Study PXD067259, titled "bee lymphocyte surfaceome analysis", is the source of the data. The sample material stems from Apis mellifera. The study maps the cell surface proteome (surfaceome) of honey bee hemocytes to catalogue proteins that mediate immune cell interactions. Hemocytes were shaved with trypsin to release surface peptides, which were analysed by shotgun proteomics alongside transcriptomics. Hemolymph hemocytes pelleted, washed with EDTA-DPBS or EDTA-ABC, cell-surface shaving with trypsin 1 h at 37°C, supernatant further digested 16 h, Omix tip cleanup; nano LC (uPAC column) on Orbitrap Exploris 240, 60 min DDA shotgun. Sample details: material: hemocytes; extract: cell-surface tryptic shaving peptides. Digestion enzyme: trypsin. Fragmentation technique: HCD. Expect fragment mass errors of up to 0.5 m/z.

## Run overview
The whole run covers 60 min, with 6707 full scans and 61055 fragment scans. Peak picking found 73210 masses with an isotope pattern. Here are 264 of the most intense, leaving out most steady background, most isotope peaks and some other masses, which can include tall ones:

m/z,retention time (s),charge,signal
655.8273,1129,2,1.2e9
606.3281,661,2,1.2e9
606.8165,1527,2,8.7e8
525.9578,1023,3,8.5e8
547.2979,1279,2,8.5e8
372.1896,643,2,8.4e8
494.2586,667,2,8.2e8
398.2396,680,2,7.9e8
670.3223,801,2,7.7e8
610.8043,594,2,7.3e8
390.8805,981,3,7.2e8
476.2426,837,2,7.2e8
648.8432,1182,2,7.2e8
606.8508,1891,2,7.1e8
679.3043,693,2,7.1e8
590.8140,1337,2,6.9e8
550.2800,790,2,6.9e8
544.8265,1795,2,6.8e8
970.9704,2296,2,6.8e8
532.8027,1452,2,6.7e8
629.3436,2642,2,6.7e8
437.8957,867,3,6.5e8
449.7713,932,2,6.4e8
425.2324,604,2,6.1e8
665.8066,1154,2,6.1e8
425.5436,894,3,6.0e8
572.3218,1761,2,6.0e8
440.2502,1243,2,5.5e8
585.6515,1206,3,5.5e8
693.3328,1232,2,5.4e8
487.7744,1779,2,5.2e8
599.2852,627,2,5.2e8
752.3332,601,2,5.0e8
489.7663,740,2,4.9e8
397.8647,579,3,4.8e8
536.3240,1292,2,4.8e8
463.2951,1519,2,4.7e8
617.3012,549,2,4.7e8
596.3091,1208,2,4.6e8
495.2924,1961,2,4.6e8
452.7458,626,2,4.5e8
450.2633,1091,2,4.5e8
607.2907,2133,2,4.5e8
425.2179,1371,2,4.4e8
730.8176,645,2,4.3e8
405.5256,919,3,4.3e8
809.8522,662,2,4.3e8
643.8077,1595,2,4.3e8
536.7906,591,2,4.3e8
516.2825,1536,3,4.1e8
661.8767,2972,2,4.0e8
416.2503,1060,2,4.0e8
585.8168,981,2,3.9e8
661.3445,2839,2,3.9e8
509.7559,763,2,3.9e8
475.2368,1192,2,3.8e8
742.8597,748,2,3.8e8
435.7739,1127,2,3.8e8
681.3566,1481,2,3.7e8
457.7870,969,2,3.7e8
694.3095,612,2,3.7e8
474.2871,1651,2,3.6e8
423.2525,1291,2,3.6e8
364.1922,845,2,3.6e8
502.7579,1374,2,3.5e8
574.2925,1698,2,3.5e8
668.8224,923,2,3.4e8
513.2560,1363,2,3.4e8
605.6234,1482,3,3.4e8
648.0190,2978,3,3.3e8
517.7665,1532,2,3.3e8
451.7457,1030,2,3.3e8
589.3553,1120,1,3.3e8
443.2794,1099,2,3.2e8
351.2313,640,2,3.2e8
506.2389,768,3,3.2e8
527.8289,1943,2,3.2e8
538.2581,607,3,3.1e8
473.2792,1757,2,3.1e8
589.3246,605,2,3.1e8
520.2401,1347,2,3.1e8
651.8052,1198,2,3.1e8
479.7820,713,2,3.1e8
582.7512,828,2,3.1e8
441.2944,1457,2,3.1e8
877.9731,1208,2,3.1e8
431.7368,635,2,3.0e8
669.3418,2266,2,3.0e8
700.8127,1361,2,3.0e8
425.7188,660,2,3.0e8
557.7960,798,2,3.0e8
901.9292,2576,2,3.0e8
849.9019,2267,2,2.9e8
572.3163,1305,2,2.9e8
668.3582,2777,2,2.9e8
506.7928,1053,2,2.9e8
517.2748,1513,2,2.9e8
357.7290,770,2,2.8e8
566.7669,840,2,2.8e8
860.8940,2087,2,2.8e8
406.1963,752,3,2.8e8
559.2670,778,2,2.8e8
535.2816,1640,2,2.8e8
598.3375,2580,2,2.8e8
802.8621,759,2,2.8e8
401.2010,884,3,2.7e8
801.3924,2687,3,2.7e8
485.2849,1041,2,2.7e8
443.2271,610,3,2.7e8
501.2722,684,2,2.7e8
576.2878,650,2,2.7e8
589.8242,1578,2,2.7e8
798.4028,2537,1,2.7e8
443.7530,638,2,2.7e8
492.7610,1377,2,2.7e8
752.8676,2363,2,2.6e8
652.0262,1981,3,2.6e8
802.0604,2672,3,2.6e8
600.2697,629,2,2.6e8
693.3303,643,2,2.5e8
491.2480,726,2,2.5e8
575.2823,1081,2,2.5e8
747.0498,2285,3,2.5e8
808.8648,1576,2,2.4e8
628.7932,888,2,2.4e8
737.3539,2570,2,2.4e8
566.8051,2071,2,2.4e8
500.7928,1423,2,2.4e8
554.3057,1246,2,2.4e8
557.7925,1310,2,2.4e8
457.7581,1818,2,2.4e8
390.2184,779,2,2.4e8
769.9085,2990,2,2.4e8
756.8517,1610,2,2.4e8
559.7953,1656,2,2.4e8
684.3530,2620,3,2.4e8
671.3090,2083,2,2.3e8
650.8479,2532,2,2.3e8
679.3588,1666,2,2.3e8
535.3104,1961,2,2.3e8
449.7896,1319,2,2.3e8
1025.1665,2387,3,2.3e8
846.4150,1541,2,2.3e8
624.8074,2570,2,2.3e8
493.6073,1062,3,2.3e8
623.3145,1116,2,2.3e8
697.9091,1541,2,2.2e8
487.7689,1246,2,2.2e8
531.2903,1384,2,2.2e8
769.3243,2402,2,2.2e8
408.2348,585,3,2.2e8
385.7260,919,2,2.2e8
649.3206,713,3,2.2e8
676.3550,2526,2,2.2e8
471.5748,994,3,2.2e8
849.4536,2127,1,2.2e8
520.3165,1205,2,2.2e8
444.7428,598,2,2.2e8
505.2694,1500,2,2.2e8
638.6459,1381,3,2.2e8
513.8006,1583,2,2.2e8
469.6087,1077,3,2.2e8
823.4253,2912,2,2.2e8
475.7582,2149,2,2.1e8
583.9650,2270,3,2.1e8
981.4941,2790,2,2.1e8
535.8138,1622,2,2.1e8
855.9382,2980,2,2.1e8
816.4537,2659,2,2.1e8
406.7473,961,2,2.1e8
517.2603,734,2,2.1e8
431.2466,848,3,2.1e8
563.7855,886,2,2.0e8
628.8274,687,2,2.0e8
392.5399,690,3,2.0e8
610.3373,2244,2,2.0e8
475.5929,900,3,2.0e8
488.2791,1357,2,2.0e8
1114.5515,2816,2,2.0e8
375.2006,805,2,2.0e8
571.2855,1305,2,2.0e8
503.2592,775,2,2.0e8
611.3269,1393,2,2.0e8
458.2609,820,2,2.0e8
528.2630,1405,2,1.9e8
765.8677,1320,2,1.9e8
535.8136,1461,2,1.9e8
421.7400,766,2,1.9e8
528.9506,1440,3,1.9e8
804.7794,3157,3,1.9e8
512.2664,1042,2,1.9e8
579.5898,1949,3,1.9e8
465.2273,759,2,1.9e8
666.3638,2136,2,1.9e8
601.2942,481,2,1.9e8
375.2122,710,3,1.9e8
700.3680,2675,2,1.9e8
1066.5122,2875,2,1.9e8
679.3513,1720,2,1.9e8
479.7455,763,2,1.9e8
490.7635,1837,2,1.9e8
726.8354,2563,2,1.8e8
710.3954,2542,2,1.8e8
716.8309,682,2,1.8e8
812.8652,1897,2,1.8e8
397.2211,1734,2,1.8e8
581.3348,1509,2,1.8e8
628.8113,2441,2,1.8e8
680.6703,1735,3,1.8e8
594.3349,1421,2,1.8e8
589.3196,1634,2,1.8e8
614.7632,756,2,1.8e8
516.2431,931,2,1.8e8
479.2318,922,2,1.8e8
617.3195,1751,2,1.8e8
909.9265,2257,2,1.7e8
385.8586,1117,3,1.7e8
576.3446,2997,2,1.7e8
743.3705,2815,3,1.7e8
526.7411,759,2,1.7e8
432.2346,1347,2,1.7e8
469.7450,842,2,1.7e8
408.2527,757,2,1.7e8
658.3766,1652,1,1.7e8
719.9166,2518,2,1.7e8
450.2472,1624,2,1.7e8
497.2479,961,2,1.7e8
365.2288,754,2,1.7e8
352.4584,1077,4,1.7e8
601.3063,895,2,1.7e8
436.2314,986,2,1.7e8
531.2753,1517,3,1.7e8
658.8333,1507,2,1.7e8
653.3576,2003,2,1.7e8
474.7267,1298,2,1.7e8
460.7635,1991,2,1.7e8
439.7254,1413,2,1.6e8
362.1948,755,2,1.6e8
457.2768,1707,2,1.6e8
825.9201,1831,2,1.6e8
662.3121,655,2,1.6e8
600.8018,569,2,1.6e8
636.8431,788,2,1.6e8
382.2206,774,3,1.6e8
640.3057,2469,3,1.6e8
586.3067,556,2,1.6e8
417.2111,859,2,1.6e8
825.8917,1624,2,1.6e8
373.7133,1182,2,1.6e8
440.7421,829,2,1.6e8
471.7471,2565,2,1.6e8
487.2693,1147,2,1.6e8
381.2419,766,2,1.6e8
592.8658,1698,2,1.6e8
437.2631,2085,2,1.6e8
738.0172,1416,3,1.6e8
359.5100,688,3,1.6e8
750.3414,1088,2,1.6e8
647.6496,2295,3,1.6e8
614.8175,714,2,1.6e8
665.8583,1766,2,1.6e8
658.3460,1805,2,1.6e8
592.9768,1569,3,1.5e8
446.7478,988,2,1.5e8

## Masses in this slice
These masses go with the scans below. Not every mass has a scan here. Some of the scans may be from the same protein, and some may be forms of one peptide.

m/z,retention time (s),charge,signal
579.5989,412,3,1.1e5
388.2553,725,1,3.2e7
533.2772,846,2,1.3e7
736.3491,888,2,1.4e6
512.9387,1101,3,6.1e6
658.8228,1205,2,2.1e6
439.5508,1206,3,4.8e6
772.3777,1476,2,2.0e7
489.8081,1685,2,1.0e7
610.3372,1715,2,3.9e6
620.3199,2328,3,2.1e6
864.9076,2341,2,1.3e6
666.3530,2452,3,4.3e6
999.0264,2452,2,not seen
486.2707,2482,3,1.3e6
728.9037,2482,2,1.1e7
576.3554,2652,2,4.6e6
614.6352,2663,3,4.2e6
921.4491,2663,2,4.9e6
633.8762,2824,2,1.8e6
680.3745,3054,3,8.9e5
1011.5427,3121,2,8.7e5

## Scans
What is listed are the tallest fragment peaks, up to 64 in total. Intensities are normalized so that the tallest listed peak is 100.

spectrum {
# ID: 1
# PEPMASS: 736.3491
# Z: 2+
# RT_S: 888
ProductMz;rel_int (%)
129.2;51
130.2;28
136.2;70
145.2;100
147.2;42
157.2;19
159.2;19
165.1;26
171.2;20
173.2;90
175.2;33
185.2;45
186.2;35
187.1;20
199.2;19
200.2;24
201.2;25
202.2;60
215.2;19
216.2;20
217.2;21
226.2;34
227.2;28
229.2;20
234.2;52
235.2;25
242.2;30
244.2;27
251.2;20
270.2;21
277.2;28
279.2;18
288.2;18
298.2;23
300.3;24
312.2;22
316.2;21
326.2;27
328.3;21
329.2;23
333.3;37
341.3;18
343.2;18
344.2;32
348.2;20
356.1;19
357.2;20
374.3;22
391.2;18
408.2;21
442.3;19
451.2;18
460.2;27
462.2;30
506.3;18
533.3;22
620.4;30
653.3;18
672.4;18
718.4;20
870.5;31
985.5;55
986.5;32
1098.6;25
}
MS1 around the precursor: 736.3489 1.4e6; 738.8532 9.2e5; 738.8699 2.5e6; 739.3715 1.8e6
Possible peptides:
1) TASNIDSYSAEVSK (0.99)
Peak annotations: y1 (147.2), y2 (234.2), y3 (333.3), y4 (462.2), y5 (533.3), y6 (620.4), y8 (870.5), y9 (985.5), y10 (1098.6), b2 (173.2), b4 (374.3), y1-H2O (129.2), y2-H2O (216.2), y2-NH3 (217.2), b3-H2O (242.2), b4-H2O (356.1), b4-NH3 (357.2), b7-NH3 (672.4), a2 (145.2), immonium Y (136.2), y9+i (986.5)

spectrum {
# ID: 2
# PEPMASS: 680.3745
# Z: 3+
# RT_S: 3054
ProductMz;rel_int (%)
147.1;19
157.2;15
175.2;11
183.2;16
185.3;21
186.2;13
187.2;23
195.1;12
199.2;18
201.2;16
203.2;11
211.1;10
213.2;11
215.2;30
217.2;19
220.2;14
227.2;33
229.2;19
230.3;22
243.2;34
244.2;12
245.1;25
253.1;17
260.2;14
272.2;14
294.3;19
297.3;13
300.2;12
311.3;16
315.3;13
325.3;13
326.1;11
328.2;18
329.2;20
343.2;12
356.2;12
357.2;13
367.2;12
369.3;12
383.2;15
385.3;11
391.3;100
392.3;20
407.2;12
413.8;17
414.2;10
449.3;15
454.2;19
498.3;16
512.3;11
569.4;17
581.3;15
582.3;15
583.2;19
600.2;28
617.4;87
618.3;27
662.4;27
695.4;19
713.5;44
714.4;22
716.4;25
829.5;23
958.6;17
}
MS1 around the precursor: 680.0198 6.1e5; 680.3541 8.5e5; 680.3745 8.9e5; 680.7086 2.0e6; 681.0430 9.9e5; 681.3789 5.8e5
Possible peptides:
1) QEAAEAIIAALEIVPEPFK (0.99)
Peak annotations: y1 (147.1), y2 (294.3), y3 (391.3), y5 (617.4), y6 (716.4), y7 (829.5), y8 (958.6), b3 (329.2), b6 (600.2), b7 (713.5), b9^2 (449.3), b13^2 (662.4), b5-NH3 (512.3), b6-H2O (582.3), b6-NH3 (583.2), y3+i (392.3), y5+i (618.3), b7+i (714.4)

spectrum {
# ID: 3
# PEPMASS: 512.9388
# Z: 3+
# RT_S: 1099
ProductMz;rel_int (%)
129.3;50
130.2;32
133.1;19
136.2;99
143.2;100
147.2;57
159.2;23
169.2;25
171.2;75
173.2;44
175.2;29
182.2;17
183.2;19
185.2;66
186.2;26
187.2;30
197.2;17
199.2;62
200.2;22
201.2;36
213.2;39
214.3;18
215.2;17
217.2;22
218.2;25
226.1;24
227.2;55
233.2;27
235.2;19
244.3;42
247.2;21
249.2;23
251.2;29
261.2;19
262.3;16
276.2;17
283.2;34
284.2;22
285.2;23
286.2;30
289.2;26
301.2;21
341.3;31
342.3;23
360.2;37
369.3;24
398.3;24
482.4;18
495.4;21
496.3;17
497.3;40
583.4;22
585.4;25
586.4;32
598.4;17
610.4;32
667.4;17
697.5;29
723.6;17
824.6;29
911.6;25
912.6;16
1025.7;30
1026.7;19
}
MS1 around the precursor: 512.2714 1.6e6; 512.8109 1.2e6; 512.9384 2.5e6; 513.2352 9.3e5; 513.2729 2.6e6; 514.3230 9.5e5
Possible peptides:
1) VADPENSTLLHAAAK (0.99)
Peak annotations: y1 (147.2), y2 (218.2), y3 (289.2), y4 (360.2), y5 (497.3), y5^2 (249.2), y6 (610.4), y7 (723.6), y8 (824.6), y9 (911.6), y10 (1025.7), b2 (171.2), b3 (286.2), y1-H2O (129.3), y2-NH3 (201.2), a2 (143.2), a6 (598.4), y9+i (912.6), y10+i (1026.7)

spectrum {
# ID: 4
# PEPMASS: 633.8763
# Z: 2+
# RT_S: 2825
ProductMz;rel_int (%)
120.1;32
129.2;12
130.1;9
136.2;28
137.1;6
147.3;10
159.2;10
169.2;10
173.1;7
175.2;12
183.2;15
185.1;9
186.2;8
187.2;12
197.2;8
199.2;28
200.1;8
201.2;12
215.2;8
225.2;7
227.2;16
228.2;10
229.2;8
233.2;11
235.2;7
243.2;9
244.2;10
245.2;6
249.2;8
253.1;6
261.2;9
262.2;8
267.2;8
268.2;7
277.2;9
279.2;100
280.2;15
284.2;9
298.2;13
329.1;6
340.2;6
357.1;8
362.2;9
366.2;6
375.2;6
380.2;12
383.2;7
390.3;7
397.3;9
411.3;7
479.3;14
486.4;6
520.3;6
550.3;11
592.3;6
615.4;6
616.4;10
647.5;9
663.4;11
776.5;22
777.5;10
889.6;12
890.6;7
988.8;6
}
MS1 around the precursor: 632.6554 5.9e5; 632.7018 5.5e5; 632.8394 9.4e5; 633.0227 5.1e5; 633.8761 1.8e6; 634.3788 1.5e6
Possible peptides:
1) LIALVHEIVPY (0.99)
Peak annotations: y2 (279.2), b2 (227.2), b3 (298.2), b4 (411.3), b6 (647.5), b7 (776.5), b8 (889.6), b9 (988.8), y2-H2O (261.2), a2 (199.2), immonium Y (136.2), b7+i (777.5), b8+i (890.6)

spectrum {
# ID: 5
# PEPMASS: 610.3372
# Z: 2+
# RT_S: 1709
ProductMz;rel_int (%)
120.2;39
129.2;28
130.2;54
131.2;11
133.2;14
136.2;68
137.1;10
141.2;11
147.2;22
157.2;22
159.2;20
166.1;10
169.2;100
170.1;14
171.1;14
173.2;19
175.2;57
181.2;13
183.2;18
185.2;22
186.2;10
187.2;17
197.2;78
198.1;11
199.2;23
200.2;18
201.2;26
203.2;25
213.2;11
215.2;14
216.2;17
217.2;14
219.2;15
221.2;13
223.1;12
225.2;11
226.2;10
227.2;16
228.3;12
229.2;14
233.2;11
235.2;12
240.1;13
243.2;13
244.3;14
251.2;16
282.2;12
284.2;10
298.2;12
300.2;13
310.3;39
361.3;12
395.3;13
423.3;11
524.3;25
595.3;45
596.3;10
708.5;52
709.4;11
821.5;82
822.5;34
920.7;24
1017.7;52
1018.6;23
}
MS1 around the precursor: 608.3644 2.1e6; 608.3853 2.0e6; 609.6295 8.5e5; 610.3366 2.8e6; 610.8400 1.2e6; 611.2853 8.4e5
Possible peptides:
1) TTPVLLAYGER (0.99)
Peak annotations: y3 (361.3), y4 (524.3), y5 (595.3), y5^2 (298.2), y6 (708.5), y7 (821.5), y8 (920.7), y9 (1017.7), b2 (203.2), b3 (300.2), y1-H2O (157.2), b2-H2O (185.2), b3-H2O (282.2), y1 or a2 (175.2), immonium Y (136.2), y5+i (596.3), y6+i (709.4), y7+i (822.5), y9+i (1018.6)

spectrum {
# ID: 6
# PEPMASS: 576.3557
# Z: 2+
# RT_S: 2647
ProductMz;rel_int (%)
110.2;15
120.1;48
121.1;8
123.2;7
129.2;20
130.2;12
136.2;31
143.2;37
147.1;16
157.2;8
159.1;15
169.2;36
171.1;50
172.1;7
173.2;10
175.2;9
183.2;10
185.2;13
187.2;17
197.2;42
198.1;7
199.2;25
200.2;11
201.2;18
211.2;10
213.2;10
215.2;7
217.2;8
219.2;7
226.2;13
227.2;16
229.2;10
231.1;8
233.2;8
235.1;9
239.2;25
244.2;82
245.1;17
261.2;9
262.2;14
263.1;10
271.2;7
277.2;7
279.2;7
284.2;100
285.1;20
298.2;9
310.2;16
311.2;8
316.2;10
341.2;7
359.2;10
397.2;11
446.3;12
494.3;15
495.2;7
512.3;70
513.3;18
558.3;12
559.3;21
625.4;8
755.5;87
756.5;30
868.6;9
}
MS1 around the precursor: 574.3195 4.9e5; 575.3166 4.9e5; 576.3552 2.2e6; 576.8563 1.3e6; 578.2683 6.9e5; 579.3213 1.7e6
Possible peptides:
1) GLLIPVLSDPK (0.99)
Peak annotations: y1 (147.1), y2 (244.2), y3 (359.2), y4 (446.3), y5 (559.3), y7 (755.5), y8 (868.6), b2 (171.1), b3 (284.2), b4 (397.2), b5 (494.3), y1-H2O (129.2), y2-H2O (226.2), y3-H2O (341.2), y5-H2O^2 (271.2), a2 (143.2), y7+i (756.5)

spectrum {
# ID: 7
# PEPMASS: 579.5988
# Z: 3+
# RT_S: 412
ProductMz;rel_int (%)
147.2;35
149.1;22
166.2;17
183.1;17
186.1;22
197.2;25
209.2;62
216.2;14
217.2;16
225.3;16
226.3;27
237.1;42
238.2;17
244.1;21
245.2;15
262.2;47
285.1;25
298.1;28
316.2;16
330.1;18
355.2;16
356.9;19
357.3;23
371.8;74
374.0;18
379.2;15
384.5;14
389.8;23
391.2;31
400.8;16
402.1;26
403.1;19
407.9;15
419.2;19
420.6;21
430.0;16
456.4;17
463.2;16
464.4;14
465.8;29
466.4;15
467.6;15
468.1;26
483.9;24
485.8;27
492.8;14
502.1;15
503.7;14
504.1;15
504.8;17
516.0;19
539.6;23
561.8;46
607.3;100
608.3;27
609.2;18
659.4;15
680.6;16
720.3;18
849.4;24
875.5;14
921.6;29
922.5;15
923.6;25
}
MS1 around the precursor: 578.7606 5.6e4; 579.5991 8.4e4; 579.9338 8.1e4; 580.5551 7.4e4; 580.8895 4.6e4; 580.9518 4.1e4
Possible peptides:
1) SGKEEDKNELSEEDK (0.95)
Peak annotations: y1 (147.2), y2 (262.2), y3 (391.2), y5 (607.3), y6 (720.3), y7 (849.4), y2-H2O (244.1), y5+i (608.3)

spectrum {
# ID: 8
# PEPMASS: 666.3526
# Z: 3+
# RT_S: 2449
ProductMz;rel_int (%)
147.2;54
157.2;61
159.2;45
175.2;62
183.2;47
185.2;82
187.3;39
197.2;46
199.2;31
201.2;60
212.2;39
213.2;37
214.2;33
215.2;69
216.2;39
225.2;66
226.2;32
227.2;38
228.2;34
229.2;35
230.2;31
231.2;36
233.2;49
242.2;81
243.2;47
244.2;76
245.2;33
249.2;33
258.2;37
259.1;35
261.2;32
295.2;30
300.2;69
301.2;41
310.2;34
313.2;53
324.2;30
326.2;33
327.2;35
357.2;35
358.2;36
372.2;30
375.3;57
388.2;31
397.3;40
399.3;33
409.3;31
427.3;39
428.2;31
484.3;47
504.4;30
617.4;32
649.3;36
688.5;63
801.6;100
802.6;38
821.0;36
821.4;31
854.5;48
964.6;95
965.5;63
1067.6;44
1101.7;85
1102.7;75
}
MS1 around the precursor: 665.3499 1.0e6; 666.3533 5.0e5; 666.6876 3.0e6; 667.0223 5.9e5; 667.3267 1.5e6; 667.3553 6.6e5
Possible peptides:
1) LQDPNTNLHYLALESLR (0.99)
Peak annotations: y1 (175.2), y3 (375.3), y4 (504.4), y5 (617.4), y6 (688.5), y7 (801.6), y8 (964.6), y9 (1101.7), y14^2 (821.0), b2 (242.2), b3 (357.2), y1-H2O (157.2), y7+i (802.6), y8+i (965.5), y9+i (1102.7)

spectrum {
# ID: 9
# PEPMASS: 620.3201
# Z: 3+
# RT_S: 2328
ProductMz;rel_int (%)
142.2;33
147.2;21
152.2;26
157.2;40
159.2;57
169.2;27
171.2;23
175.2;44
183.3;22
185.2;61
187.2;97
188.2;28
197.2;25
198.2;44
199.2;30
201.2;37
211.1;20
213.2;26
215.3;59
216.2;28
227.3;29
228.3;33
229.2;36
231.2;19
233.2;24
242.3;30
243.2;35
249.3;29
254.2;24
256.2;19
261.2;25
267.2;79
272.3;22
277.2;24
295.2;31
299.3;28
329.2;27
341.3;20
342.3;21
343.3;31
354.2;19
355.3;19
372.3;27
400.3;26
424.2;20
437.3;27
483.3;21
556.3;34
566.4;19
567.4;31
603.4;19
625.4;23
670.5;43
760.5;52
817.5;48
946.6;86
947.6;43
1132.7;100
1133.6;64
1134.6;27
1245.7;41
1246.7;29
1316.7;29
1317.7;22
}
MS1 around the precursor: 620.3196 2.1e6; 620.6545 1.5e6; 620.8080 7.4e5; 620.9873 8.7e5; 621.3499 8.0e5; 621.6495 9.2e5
Possible peptides:
1) LTGSALAIGEWGHEYVR (0.99)
Peak annotations: y1 (175.2), y3 (437.3), y4 (566.4), y6 (760.5), y7 (946.6), y9 (1132.7), y10 (1245.7), y11 (1316.7), b2 (215.3), b3 (272.3), y1-H2O (157.2), y2-H2O (256.2), b2-H2O (197.2), b3-H2O (254.2), b4-H2O (341.3), a2 (187.2), immonium W (159.2), y7+i (947.6), y9+i (1133.6), y10+i (1246.7), y11+i (1317.7)

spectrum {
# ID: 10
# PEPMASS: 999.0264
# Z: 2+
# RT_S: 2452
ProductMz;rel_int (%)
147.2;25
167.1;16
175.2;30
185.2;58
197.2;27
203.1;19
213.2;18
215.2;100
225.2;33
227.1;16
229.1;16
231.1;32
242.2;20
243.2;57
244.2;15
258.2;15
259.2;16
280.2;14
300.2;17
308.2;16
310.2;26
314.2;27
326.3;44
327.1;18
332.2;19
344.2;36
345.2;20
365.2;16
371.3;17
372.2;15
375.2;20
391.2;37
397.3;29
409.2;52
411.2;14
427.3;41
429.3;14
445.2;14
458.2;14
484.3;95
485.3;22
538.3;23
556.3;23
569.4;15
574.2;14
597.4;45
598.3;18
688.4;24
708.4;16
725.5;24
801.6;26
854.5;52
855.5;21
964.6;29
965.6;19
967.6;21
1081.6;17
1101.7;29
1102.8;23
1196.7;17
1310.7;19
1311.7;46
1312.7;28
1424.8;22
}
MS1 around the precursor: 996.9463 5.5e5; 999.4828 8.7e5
Same neutral mass as scan 8, in a different charge state and at about the same time. Shared peaks include that scan's b2, y1, y3, y6, y7, y8 and y9.
Possible peptides:
1) LQDPNTNLHYLALESLR (0.90)
Peak annotations: y1 (175.2), y3 (375.2), y6 (688.4), y7 (801.6), y8 (964.6), y9 (1101.7), b2 (242.2), b10 (1196.7), y11-H2O (1310.7), y11-NH3 (1311.7), b2-NH3 (225.2), y8+i (965.6), y9+i (1102.8), y11-NH3+i (1312.7)

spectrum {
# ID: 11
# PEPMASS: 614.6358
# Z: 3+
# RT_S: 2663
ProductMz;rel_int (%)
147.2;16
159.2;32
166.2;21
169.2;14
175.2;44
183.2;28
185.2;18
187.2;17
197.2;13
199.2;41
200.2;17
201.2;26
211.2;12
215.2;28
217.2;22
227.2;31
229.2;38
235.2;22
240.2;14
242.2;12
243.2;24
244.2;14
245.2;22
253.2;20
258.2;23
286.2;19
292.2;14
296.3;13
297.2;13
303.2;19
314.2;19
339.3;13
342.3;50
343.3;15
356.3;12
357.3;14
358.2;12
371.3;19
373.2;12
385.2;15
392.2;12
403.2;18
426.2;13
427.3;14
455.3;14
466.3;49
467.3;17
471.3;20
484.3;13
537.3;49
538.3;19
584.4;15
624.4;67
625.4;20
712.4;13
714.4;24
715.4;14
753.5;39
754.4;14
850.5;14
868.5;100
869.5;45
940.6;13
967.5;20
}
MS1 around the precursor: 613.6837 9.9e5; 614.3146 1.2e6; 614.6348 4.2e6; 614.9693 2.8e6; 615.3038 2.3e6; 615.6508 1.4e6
Possible peptides:
1) LDLLEQYVDESAYQR (0.99)
Peak annotations: y1 (175.2), y2 (303.2), y3 (466.3), y4 (537.3), y5 (624.4), y6 (753.5), y7 (868.5), y8 (967.5), y8^2 (484.3), b2 (229.2), b3 (342.3), b4 (455.3), b5 (584.4), b6 (712.4), y2-NH3 (286.2), a2 (201.2), a3 (314.2), a4 (427.3), y3+i (467.3), y4+i (538.3), y5+i (625.4), y6+i (754.4), y7+i (869.5)

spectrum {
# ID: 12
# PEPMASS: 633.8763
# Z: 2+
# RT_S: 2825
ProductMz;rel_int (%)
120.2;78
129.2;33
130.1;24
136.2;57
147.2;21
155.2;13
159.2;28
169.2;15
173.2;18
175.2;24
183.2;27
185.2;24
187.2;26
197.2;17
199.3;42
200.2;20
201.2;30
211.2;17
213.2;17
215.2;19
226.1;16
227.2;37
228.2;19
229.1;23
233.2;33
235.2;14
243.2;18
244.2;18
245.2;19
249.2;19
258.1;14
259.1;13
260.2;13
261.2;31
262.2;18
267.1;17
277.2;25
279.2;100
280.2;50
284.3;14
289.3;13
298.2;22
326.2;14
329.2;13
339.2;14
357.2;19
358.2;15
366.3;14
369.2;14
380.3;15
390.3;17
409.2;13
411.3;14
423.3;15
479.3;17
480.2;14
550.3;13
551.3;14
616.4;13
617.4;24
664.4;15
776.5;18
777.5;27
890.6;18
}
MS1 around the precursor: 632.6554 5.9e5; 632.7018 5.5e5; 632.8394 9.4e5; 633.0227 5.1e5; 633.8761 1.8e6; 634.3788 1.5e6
The same precursor as scan 4 and at about the same time. The peaks in common include scan 4's b2, b3, b4, b7 and y2.
Possible peptides:
1) LIALVHEIVPY (0.98)
Peak annotations: y2 (279.2), b2 (227.2), b3 (298.2), b4 (411.3), b7 (776.5), y2-H2O (261.2), a2 (199.3), immonium Y (136.2)

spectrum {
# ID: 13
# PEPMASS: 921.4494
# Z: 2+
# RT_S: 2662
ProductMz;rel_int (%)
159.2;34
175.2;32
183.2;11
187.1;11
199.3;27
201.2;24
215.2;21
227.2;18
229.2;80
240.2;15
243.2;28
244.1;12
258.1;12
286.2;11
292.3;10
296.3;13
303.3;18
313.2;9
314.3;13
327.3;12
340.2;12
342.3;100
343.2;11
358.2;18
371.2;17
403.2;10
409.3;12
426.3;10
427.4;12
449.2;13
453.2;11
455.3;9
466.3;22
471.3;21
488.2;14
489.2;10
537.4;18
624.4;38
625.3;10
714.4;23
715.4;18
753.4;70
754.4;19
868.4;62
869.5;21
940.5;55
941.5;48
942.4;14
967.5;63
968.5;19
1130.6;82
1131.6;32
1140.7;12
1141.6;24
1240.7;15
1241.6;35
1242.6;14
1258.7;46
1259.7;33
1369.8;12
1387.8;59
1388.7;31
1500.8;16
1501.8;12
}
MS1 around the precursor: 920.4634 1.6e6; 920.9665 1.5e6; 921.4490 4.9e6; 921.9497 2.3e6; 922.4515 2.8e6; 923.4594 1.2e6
Same neutral mass as scan 11, at another charge and at about the same time. The peaks in common include that scan's y1, y2, y3, y4, y5, y6, y7 and y8.
Possible peptides:
1) LDLLEQYVDESAYQR (0.99)
Peak annotations: y1 (175.2), y2 (303.3), y3 (466.3), y4 (537.4), y5 (624.4), y6 (753.4), y7 (868.4), y8 (967.5), y9 (1130.6), y10 (1258.7), y11 (1387.8), y12 (1500.8), b2 (229.2), b3 (342.3), b4 (455.3), y2-NH3 (286.2), y3-NH3 (449.2), y10-NH3 (1241.6), a2 (201.2), a3 (314.3), a4 (427.4), y5+i (625.3), y6+i (754.4), y7+i (869.5), y8+i (968.5), y9+i (1131.6), y10-NH3+i (1242.6), y10+i (1259.7), y11+i (1388.7), y12+i (1501.8)

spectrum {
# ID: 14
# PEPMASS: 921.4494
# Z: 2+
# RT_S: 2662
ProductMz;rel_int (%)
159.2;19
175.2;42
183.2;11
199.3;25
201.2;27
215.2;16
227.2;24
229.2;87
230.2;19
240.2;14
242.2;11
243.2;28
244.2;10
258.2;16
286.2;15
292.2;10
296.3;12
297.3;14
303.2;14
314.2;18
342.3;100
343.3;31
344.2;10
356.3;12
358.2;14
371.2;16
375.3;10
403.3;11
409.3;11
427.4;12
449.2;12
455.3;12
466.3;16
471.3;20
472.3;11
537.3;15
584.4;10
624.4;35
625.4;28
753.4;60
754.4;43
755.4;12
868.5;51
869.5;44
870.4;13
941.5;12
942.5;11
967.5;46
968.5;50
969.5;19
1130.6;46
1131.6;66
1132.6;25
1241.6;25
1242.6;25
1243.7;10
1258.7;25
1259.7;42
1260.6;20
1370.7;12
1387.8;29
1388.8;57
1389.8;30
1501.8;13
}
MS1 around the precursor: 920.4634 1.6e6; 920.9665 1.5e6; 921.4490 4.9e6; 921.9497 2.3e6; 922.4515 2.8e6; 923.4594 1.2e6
The same precursor as scan 13 and at about the same time. Shared peaks include scan 13's y4, y5, y6, y7, y8, y9, y10 and y11.
Possible peptides:
1) LDLLEQYVDESAYQR (0.99)
Peak annotations: y1 (175.2), y2 (303.2), y3 (466.3), y4 (537.3), y5 (624.4), y6 (753.4), y7 (868.5), y8 (967.5), y9 (1130.6), y10 (1258.7), y11 (1387.8), b2 (229.2), b3 (342.3), b4 (455.3), b5 (584.4), y2-NH3 (286.2), y3-NH3 (449.2), y10-NH3 (1241.6), y11-NH3 (1370.7), a2 (201.2), a3 (314.2), a4 (427.4), y10-NH3+i (1242.6)

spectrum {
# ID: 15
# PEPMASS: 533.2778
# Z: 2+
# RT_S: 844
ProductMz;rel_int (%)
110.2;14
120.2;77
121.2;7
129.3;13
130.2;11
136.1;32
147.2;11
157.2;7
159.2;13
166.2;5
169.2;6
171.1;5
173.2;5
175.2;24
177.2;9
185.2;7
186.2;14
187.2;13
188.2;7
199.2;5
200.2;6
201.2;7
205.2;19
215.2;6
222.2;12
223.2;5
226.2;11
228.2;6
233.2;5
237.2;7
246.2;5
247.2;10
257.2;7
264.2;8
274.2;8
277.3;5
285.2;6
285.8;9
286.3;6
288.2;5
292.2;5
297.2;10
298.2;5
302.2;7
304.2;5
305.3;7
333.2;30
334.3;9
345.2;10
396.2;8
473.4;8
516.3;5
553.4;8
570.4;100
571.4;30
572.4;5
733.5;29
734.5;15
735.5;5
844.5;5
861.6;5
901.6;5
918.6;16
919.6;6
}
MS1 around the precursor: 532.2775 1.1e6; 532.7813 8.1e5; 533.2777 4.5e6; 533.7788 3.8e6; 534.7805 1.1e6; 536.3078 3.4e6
Possible peptides:
1) FGQYPQAVR (0.99)
Peak annotations: y1 (175.2), y2 (274.2), y3 (345.2), y4 (473.4), y4^2 (237.2), y5 (570.4), y5^2 (285.8), y6 (733.5), y7 (861.6), y8 (918.6), b2 (205.2), b3 (333.2), y1-H2O (157.2), y2-NH3 (257.2), y5-NH3 (553.4), y7-NH3 (844.5), y8-NH3 (901.6), a2 (177.2), a3 (305.3), immonium Y (136.1), y5+i (571.4), y6+i (734.5), y8+i (919.6)

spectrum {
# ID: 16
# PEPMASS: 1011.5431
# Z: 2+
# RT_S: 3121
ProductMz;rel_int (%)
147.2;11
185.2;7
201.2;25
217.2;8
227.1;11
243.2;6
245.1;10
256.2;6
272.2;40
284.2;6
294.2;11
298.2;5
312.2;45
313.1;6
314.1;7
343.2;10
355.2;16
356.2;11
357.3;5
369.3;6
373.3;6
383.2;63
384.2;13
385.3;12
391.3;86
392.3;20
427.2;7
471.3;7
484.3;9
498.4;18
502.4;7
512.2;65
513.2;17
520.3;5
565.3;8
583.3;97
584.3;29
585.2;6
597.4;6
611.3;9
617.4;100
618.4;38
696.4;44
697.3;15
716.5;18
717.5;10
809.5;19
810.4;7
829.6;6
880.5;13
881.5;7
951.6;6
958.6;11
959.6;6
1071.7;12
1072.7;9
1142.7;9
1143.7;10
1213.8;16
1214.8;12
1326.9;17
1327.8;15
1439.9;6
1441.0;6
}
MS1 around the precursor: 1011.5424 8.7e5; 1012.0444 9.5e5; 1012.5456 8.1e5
Against scan 2, this peptide measures about 17.03 Da lighter. Recurring here: scan 2's y1, y3, y5, y6, y7 and y8. Moved by the same mass: that scan's b3 to 312.2, b6 to 583.3, b7 to 696.4.
Possible peptides:
1) (-17.03)-QEAAEAIIAALEIVPEPFK (0.99)
Peak annotations: y1 (147.2), y3 (391.3), y4 (520.3), y5 (617.4), y6 (716.5), y7 (829.6), y8 (958.6), y9 (1071.7), y10 (1142.7), y11 (1213.8), y12 (1326.9), y13 (1439.9), b3 (312.2), b4 (383.2), b5 (512.2), b6 (583.3), b7 (696.4), b8 (809.5), b9 (880.5), b10 (951.6), y3-H2O (373.3), y4-H2O (502.4), b6-H2O (565.3), a3 (284.2), a4 (355.2), a5 (484.3), y2 or b3-H2O (294.2), b4+i (384.2), y3+i (392.3), b5+i (513.2), b6+i (584.3), y5+i (618.4), b7+i (697.3), y6+i (717.5), b8+i (810.4), b9+i (881.5), y8+i (959.6), y9+i (1072.7), y11+i (1214.8), y12+i (1327.8), y13+i (1441.0)

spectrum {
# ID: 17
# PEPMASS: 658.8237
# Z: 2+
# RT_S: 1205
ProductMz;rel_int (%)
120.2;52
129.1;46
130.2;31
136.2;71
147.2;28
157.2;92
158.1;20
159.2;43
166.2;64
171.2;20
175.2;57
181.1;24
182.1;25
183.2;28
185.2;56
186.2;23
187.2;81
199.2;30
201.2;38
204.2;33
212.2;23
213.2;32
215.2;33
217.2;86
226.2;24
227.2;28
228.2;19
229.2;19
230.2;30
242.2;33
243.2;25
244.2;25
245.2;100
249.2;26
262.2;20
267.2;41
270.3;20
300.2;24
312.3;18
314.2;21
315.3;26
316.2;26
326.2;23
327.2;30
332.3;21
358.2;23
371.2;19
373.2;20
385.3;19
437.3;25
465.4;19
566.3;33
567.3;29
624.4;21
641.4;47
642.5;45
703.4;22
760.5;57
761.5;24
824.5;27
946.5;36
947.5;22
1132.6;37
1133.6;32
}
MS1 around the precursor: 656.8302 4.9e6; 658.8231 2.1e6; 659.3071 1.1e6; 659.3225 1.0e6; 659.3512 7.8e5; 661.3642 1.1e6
Relative to scan 9, this peptide measures about 542.31 Da lighter. The peaks in common include scan 9's y1, y3, y4, y6, y7 and y9. Moved by the same mass: that scan's y10 to 703.4 (y5 here).
Possible peptides:
1) AIGEWGHEYVR (0.99)
Peak annotations: y1 (175.2), y3 (437.3), y4 (566.3), y5 (703.4), y6 (760.5), y7 (946.5), y9 (1132.6), b2 (185.2), b3 (242.2), b4 (371.2), a2 or y1-H2O (157.2), immonium Y (136.2), immonium W (159.2), y6+i (761.5), y7+i (947.5), y9+i (1133.6)

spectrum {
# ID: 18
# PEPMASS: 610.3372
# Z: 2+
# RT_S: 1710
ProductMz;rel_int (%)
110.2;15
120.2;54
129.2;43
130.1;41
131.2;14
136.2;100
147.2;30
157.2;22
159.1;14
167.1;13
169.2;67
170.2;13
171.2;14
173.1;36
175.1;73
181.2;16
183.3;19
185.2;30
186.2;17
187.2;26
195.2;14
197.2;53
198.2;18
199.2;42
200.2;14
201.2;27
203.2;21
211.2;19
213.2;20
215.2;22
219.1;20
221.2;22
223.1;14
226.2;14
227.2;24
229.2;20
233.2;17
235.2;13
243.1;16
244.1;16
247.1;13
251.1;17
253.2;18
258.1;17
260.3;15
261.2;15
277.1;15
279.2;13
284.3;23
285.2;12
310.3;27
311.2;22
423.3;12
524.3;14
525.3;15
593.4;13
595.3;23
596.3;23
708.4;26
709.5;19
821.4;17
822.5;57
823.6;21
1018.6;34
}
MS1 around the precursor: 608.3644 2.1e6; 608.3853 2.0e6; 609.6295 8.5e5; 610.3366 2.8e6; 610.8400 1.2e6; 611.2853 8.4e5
The same precursor as scan 5 and at about the same time. The peaks in common include that scan's b2, y4, y5, y6 and y7.
Possible peptides:
1) TTPVLLAYGER (0.85)
Peak annotations: y4 (524.3), y5 (595.3), y6 (708.4), y7 (821.4), b2 (203.2), y1-H2O (157.2), b2-H2O (185.2), y1 or a2 (175.1), immonium Y (136.2)

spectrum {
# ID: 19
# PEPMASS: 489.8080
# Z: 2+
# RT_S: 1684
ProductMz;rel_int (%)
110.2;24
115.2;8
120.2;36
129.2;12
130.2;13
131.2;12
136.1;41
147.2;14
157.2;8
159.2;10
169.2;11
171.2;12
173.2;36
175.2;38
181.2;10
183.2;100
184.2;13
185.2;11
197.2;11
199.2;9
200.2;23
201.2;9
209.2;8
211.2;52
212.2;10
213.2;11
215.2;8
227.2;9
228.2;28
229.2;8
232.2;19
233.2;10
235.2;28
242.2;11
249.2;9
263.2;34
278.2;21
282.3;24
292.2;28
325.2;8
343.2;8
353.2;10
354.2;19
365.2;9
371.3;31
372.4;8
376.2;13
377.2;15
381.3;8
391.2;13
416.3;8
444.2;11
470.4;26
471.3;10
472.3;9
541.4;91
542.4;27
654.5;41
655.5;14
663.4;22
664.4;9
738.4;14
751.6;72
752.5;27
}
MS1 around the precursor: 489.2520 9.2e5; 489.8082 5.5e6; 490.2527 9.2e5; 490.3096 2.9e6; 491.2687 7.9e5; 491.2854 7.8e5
Possible peptides:
1) LNPLAVPVR (0.95)
Peak annotations: y1 (175.2), y3 (371.3), y4 (470.4), y5 (541.4), y6 (654.5), y7 (751.6), b2 (228.2), b3 (325.2), y1-H2O (157.2), y3-H2O (353.2), b2-NH3 (211.2), a2 (200.2), y3+i (372.4), y4+i (471.3), y5+i (542.4), y6+i (655.5), y7+i (752.5)

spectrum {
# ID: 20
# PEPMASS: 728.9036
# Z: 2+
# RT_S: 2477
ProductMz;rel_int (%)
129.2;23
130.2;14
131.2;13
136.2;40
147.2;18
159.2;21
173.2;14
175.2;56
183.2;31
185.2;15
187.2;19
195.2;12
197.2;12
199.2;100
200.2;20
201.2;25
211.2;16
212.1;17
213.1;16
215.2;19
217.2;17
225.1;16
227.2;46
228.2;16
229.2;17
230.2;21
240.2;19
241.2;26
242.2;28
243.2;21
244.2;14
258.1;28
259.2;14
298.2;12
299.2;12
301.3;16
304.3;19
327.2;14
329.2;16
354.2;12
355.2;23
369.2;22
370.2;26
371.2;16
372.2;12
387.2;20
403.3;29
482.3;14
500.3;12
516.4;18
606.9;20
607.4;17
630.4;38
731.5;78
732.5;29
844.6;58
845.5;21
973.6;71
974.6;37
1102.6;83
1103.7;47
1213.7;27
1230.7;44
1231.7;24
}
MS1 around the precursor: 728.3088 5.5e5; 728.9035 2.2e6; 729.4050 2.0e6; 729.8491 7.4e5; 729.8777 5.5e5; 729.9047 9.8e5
Possible peptides:
1) LLQEELTNLVER (0.99)
Peak annotations: y1 (175.2), y2 (304.3), y3 (403.3), y4 (516.4), y5 (630.4), y6 (731.5), y7 (844.6), y8 (973.6), y9 (1102.6), y10 (1230.7), b2 (227.2), b3 (355.2), a2 (199.2), a3 (327.2), y6+i (732.5), y7+i (845.5), y8+i (974.6), y9+i (1103.7), y10+i (1231.7)

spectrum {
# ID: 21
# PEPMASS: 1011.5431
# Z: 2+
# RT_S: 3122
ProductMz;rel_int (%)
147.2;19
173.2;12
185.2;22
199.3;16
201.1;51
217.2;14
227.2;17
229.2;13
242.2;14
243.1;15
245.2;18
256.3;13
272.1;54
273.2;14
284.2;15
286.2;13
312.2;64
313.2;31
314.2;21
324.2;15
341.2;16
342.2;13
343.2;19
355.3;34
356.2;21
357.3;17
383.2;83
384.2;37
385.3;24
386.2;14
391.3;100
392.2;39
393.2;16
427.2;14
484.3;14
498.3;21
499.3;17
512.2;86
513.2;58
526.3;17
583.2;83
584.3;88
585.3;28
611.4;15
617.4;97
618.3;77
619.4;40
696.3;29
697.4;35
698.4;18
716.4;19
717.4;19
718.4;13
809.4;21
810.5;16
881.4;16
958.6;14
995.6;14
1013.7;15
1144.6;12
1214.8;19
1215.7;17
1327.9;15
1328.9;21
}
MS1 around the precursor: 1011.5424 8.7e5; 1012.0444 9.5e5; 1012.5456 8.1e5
Same precursor as scan 16 and at about the same time. Shared peaks include that scan's b6, b7, b8, y1, y3, y5, y6 and y8.
Possible peptides:
1) (-17.03)-QEAAEAIIAALEIVPEPFK (0.99)
Peak annotations: y1 (147.2), y3 (391.3), y5 (617.4), y6 (716.4), y8 (958.6), b3 (312.2), b4 (383.2), b5 (512.2), b6 (583.2), b7 (696.3), b8 (809.4), a3 (284.2), a5 (484.3)

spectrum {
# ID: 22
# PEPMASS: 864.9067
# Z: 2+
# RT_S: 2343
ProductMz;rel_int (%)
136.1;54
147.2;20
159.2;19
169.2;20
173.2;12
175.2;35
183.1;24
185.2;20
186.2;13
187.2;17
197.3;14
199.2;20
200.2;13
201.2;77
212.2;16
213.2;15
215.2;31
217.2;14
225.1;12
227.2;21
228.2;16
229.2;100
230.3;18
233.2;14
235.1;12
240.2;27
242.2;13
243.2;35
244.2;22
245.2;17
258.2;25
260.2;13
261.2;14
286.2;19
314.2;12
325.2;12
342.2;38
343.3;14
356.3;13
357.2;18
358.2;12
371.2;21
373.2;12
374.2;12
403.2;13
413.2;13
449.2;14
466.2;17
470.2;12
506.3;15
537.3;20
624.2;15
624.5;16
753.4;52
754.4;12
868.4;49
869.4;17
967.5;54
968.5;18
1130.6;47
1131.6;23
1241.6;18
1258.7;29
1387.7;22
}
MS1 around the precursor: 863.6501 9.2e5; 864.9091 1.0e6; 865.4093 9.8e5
Relative to scan 13, the neutral mass is about 113.09 Da lighter. Recurring here: scan 13's y3, y4, y6, y7, y8, y9, y10 and y11. Moved by the same mass: scan 13's b3 to 229.2 (b2 here), b4 to 342.2 (b3 here).
Possible peptides:
1) DLLEQYVDESAYQR (0.99)
Peak annotations: y1 (175.2), y3 (466.2), y4 (537.3), y6 (753.4), y7 (868.4), y8 (967.5), y9 (1130.6), y10 (1258.7), y11 (1387.7), b2 (229.2), b3 (342.2), y2-NH3 (286.2), y3-NH3 (449.2), y10-NH3 (1241.6), a2 (201.2), a3 (314.2), immonium Y (136.1), y6+i (754.4), y7+i (869.4), y8+i (968.5), y9+i (1131.6)

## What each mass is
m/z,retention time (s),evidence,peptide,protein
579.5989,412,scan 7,SGKEEDKNELSEEDK,26S proteasome non-ATPase regulatory subunit 2 (A0A7M7RCJ6)
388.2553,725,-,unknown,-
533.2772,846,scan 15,FGQYPQAVR,26S proteasome non-ATPase regulatory subunit 2 (A0A7M7RCJ6)
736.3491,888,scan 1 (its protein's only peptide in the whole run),TASNIDSYSAEVSK,Serine/arginine repetitive matrix protein 1 isoform X1 (A0A7M7MKC1) (rests on one peptide)
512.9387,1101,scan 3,VADPENSTLLHAAAK,26S proteasome non-ATPase regulatory subunit 2 (A0A7M7RCJ6)
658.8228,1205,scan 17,AIGEWGHEYVR,26S proteasome non-ATPase regulatory subunit 2 (A0A7M7RCJ6)
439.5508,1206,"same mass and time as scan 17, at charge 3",AIGEWGHEYVR,26S proteasome non-ATPase regulatory subunit 2 (A0A7M7RCJ6)
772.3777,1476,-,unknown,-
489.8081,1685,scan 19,LNPLAVPVR,26S proteasome non-ATPase regulatory subunit 2 (A0A7M7RCJ6)
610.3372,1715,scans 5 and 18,TTPVLLAYGER,26S proteasome non-ATPase regulatory subunit 2 (A0A7M7RCJ6)
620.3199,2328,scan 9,LTGSALAIGEWGHEYVR,26S proteasome non-ATPase regulatory subunit 2 (A0A7M7RCJ6)
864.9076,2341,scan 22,DLLEQYVDESAYQR,26S proteasome non-ATPase regulatory subunit 2 (A0A7M7RCJ6)
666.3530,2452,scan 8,LQDPNTNLHYLALESLR,26S proteasome non-ATPase regulatory subunit 2 (A0A7M7RCJ6)
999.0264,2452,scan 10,LQDPNTNLHYLALESLR,26S proteasome non-ATPase regulatory subunit 2 (A0A7M7RCJ6)
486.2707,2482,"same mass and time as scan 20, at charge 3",LLQEELTNLVER,26S proteasome non-ATPase regulatory subunit 2 (A0A7M7RCJ6)
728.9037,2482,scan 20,LLQEELTNLVER,26S proteasome non-ATPase regulatory subunit 2 (A0A7M7RCJ6)
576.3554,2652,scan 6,GLLIPVLSDPK,26S proteasome non-ATPase regulatory subunit 2 (A0A7M7RCJ6)
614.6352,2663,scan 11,LDLLEQYVDESAYQR,26S proteasome non-ATPase regulatory subunit 2 (A0A7M7RCJ6)
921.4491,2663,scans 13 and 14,LDLLEQYVDESAYQR,26S proteasome non-ATPase regulatory subunit 2 (A0A7M7RCJ6)
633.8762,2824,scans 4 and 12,LIALVHEIVPY,26S proteasome non-ATPase regulatory subunit 2 (A0A7M7RCJ6)
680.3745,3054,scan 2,QEAAEAIIAALEIVPEPFK,26S proteasome non-ATPase regulatory subunit 2 (A0A7M7RCJ6)
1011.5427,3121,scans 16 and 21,(-17.03)-QEAAEAIIAALEIVPEPFK,26S proteasome non-ATPase regulatory subunit 2 (A0A7M7RCJ6)

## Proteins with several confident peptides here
- Scans 2, 3, 4, 5, 6, 7, 8, 9, 10, 11, 12, 13, 14, 15, 16, 17, 18, 19, 20, 21 and 22: 14 peptides of 26S proteasome non-ATPase regulatory subunit 2 (409475, A0A7M7RCJ6). These scans cover residues 17-60, 125-141, 165-175, 195-209, 221-235, 240-248, 480-490, 551-569, 821-829 and 853-863 of its 892 residues.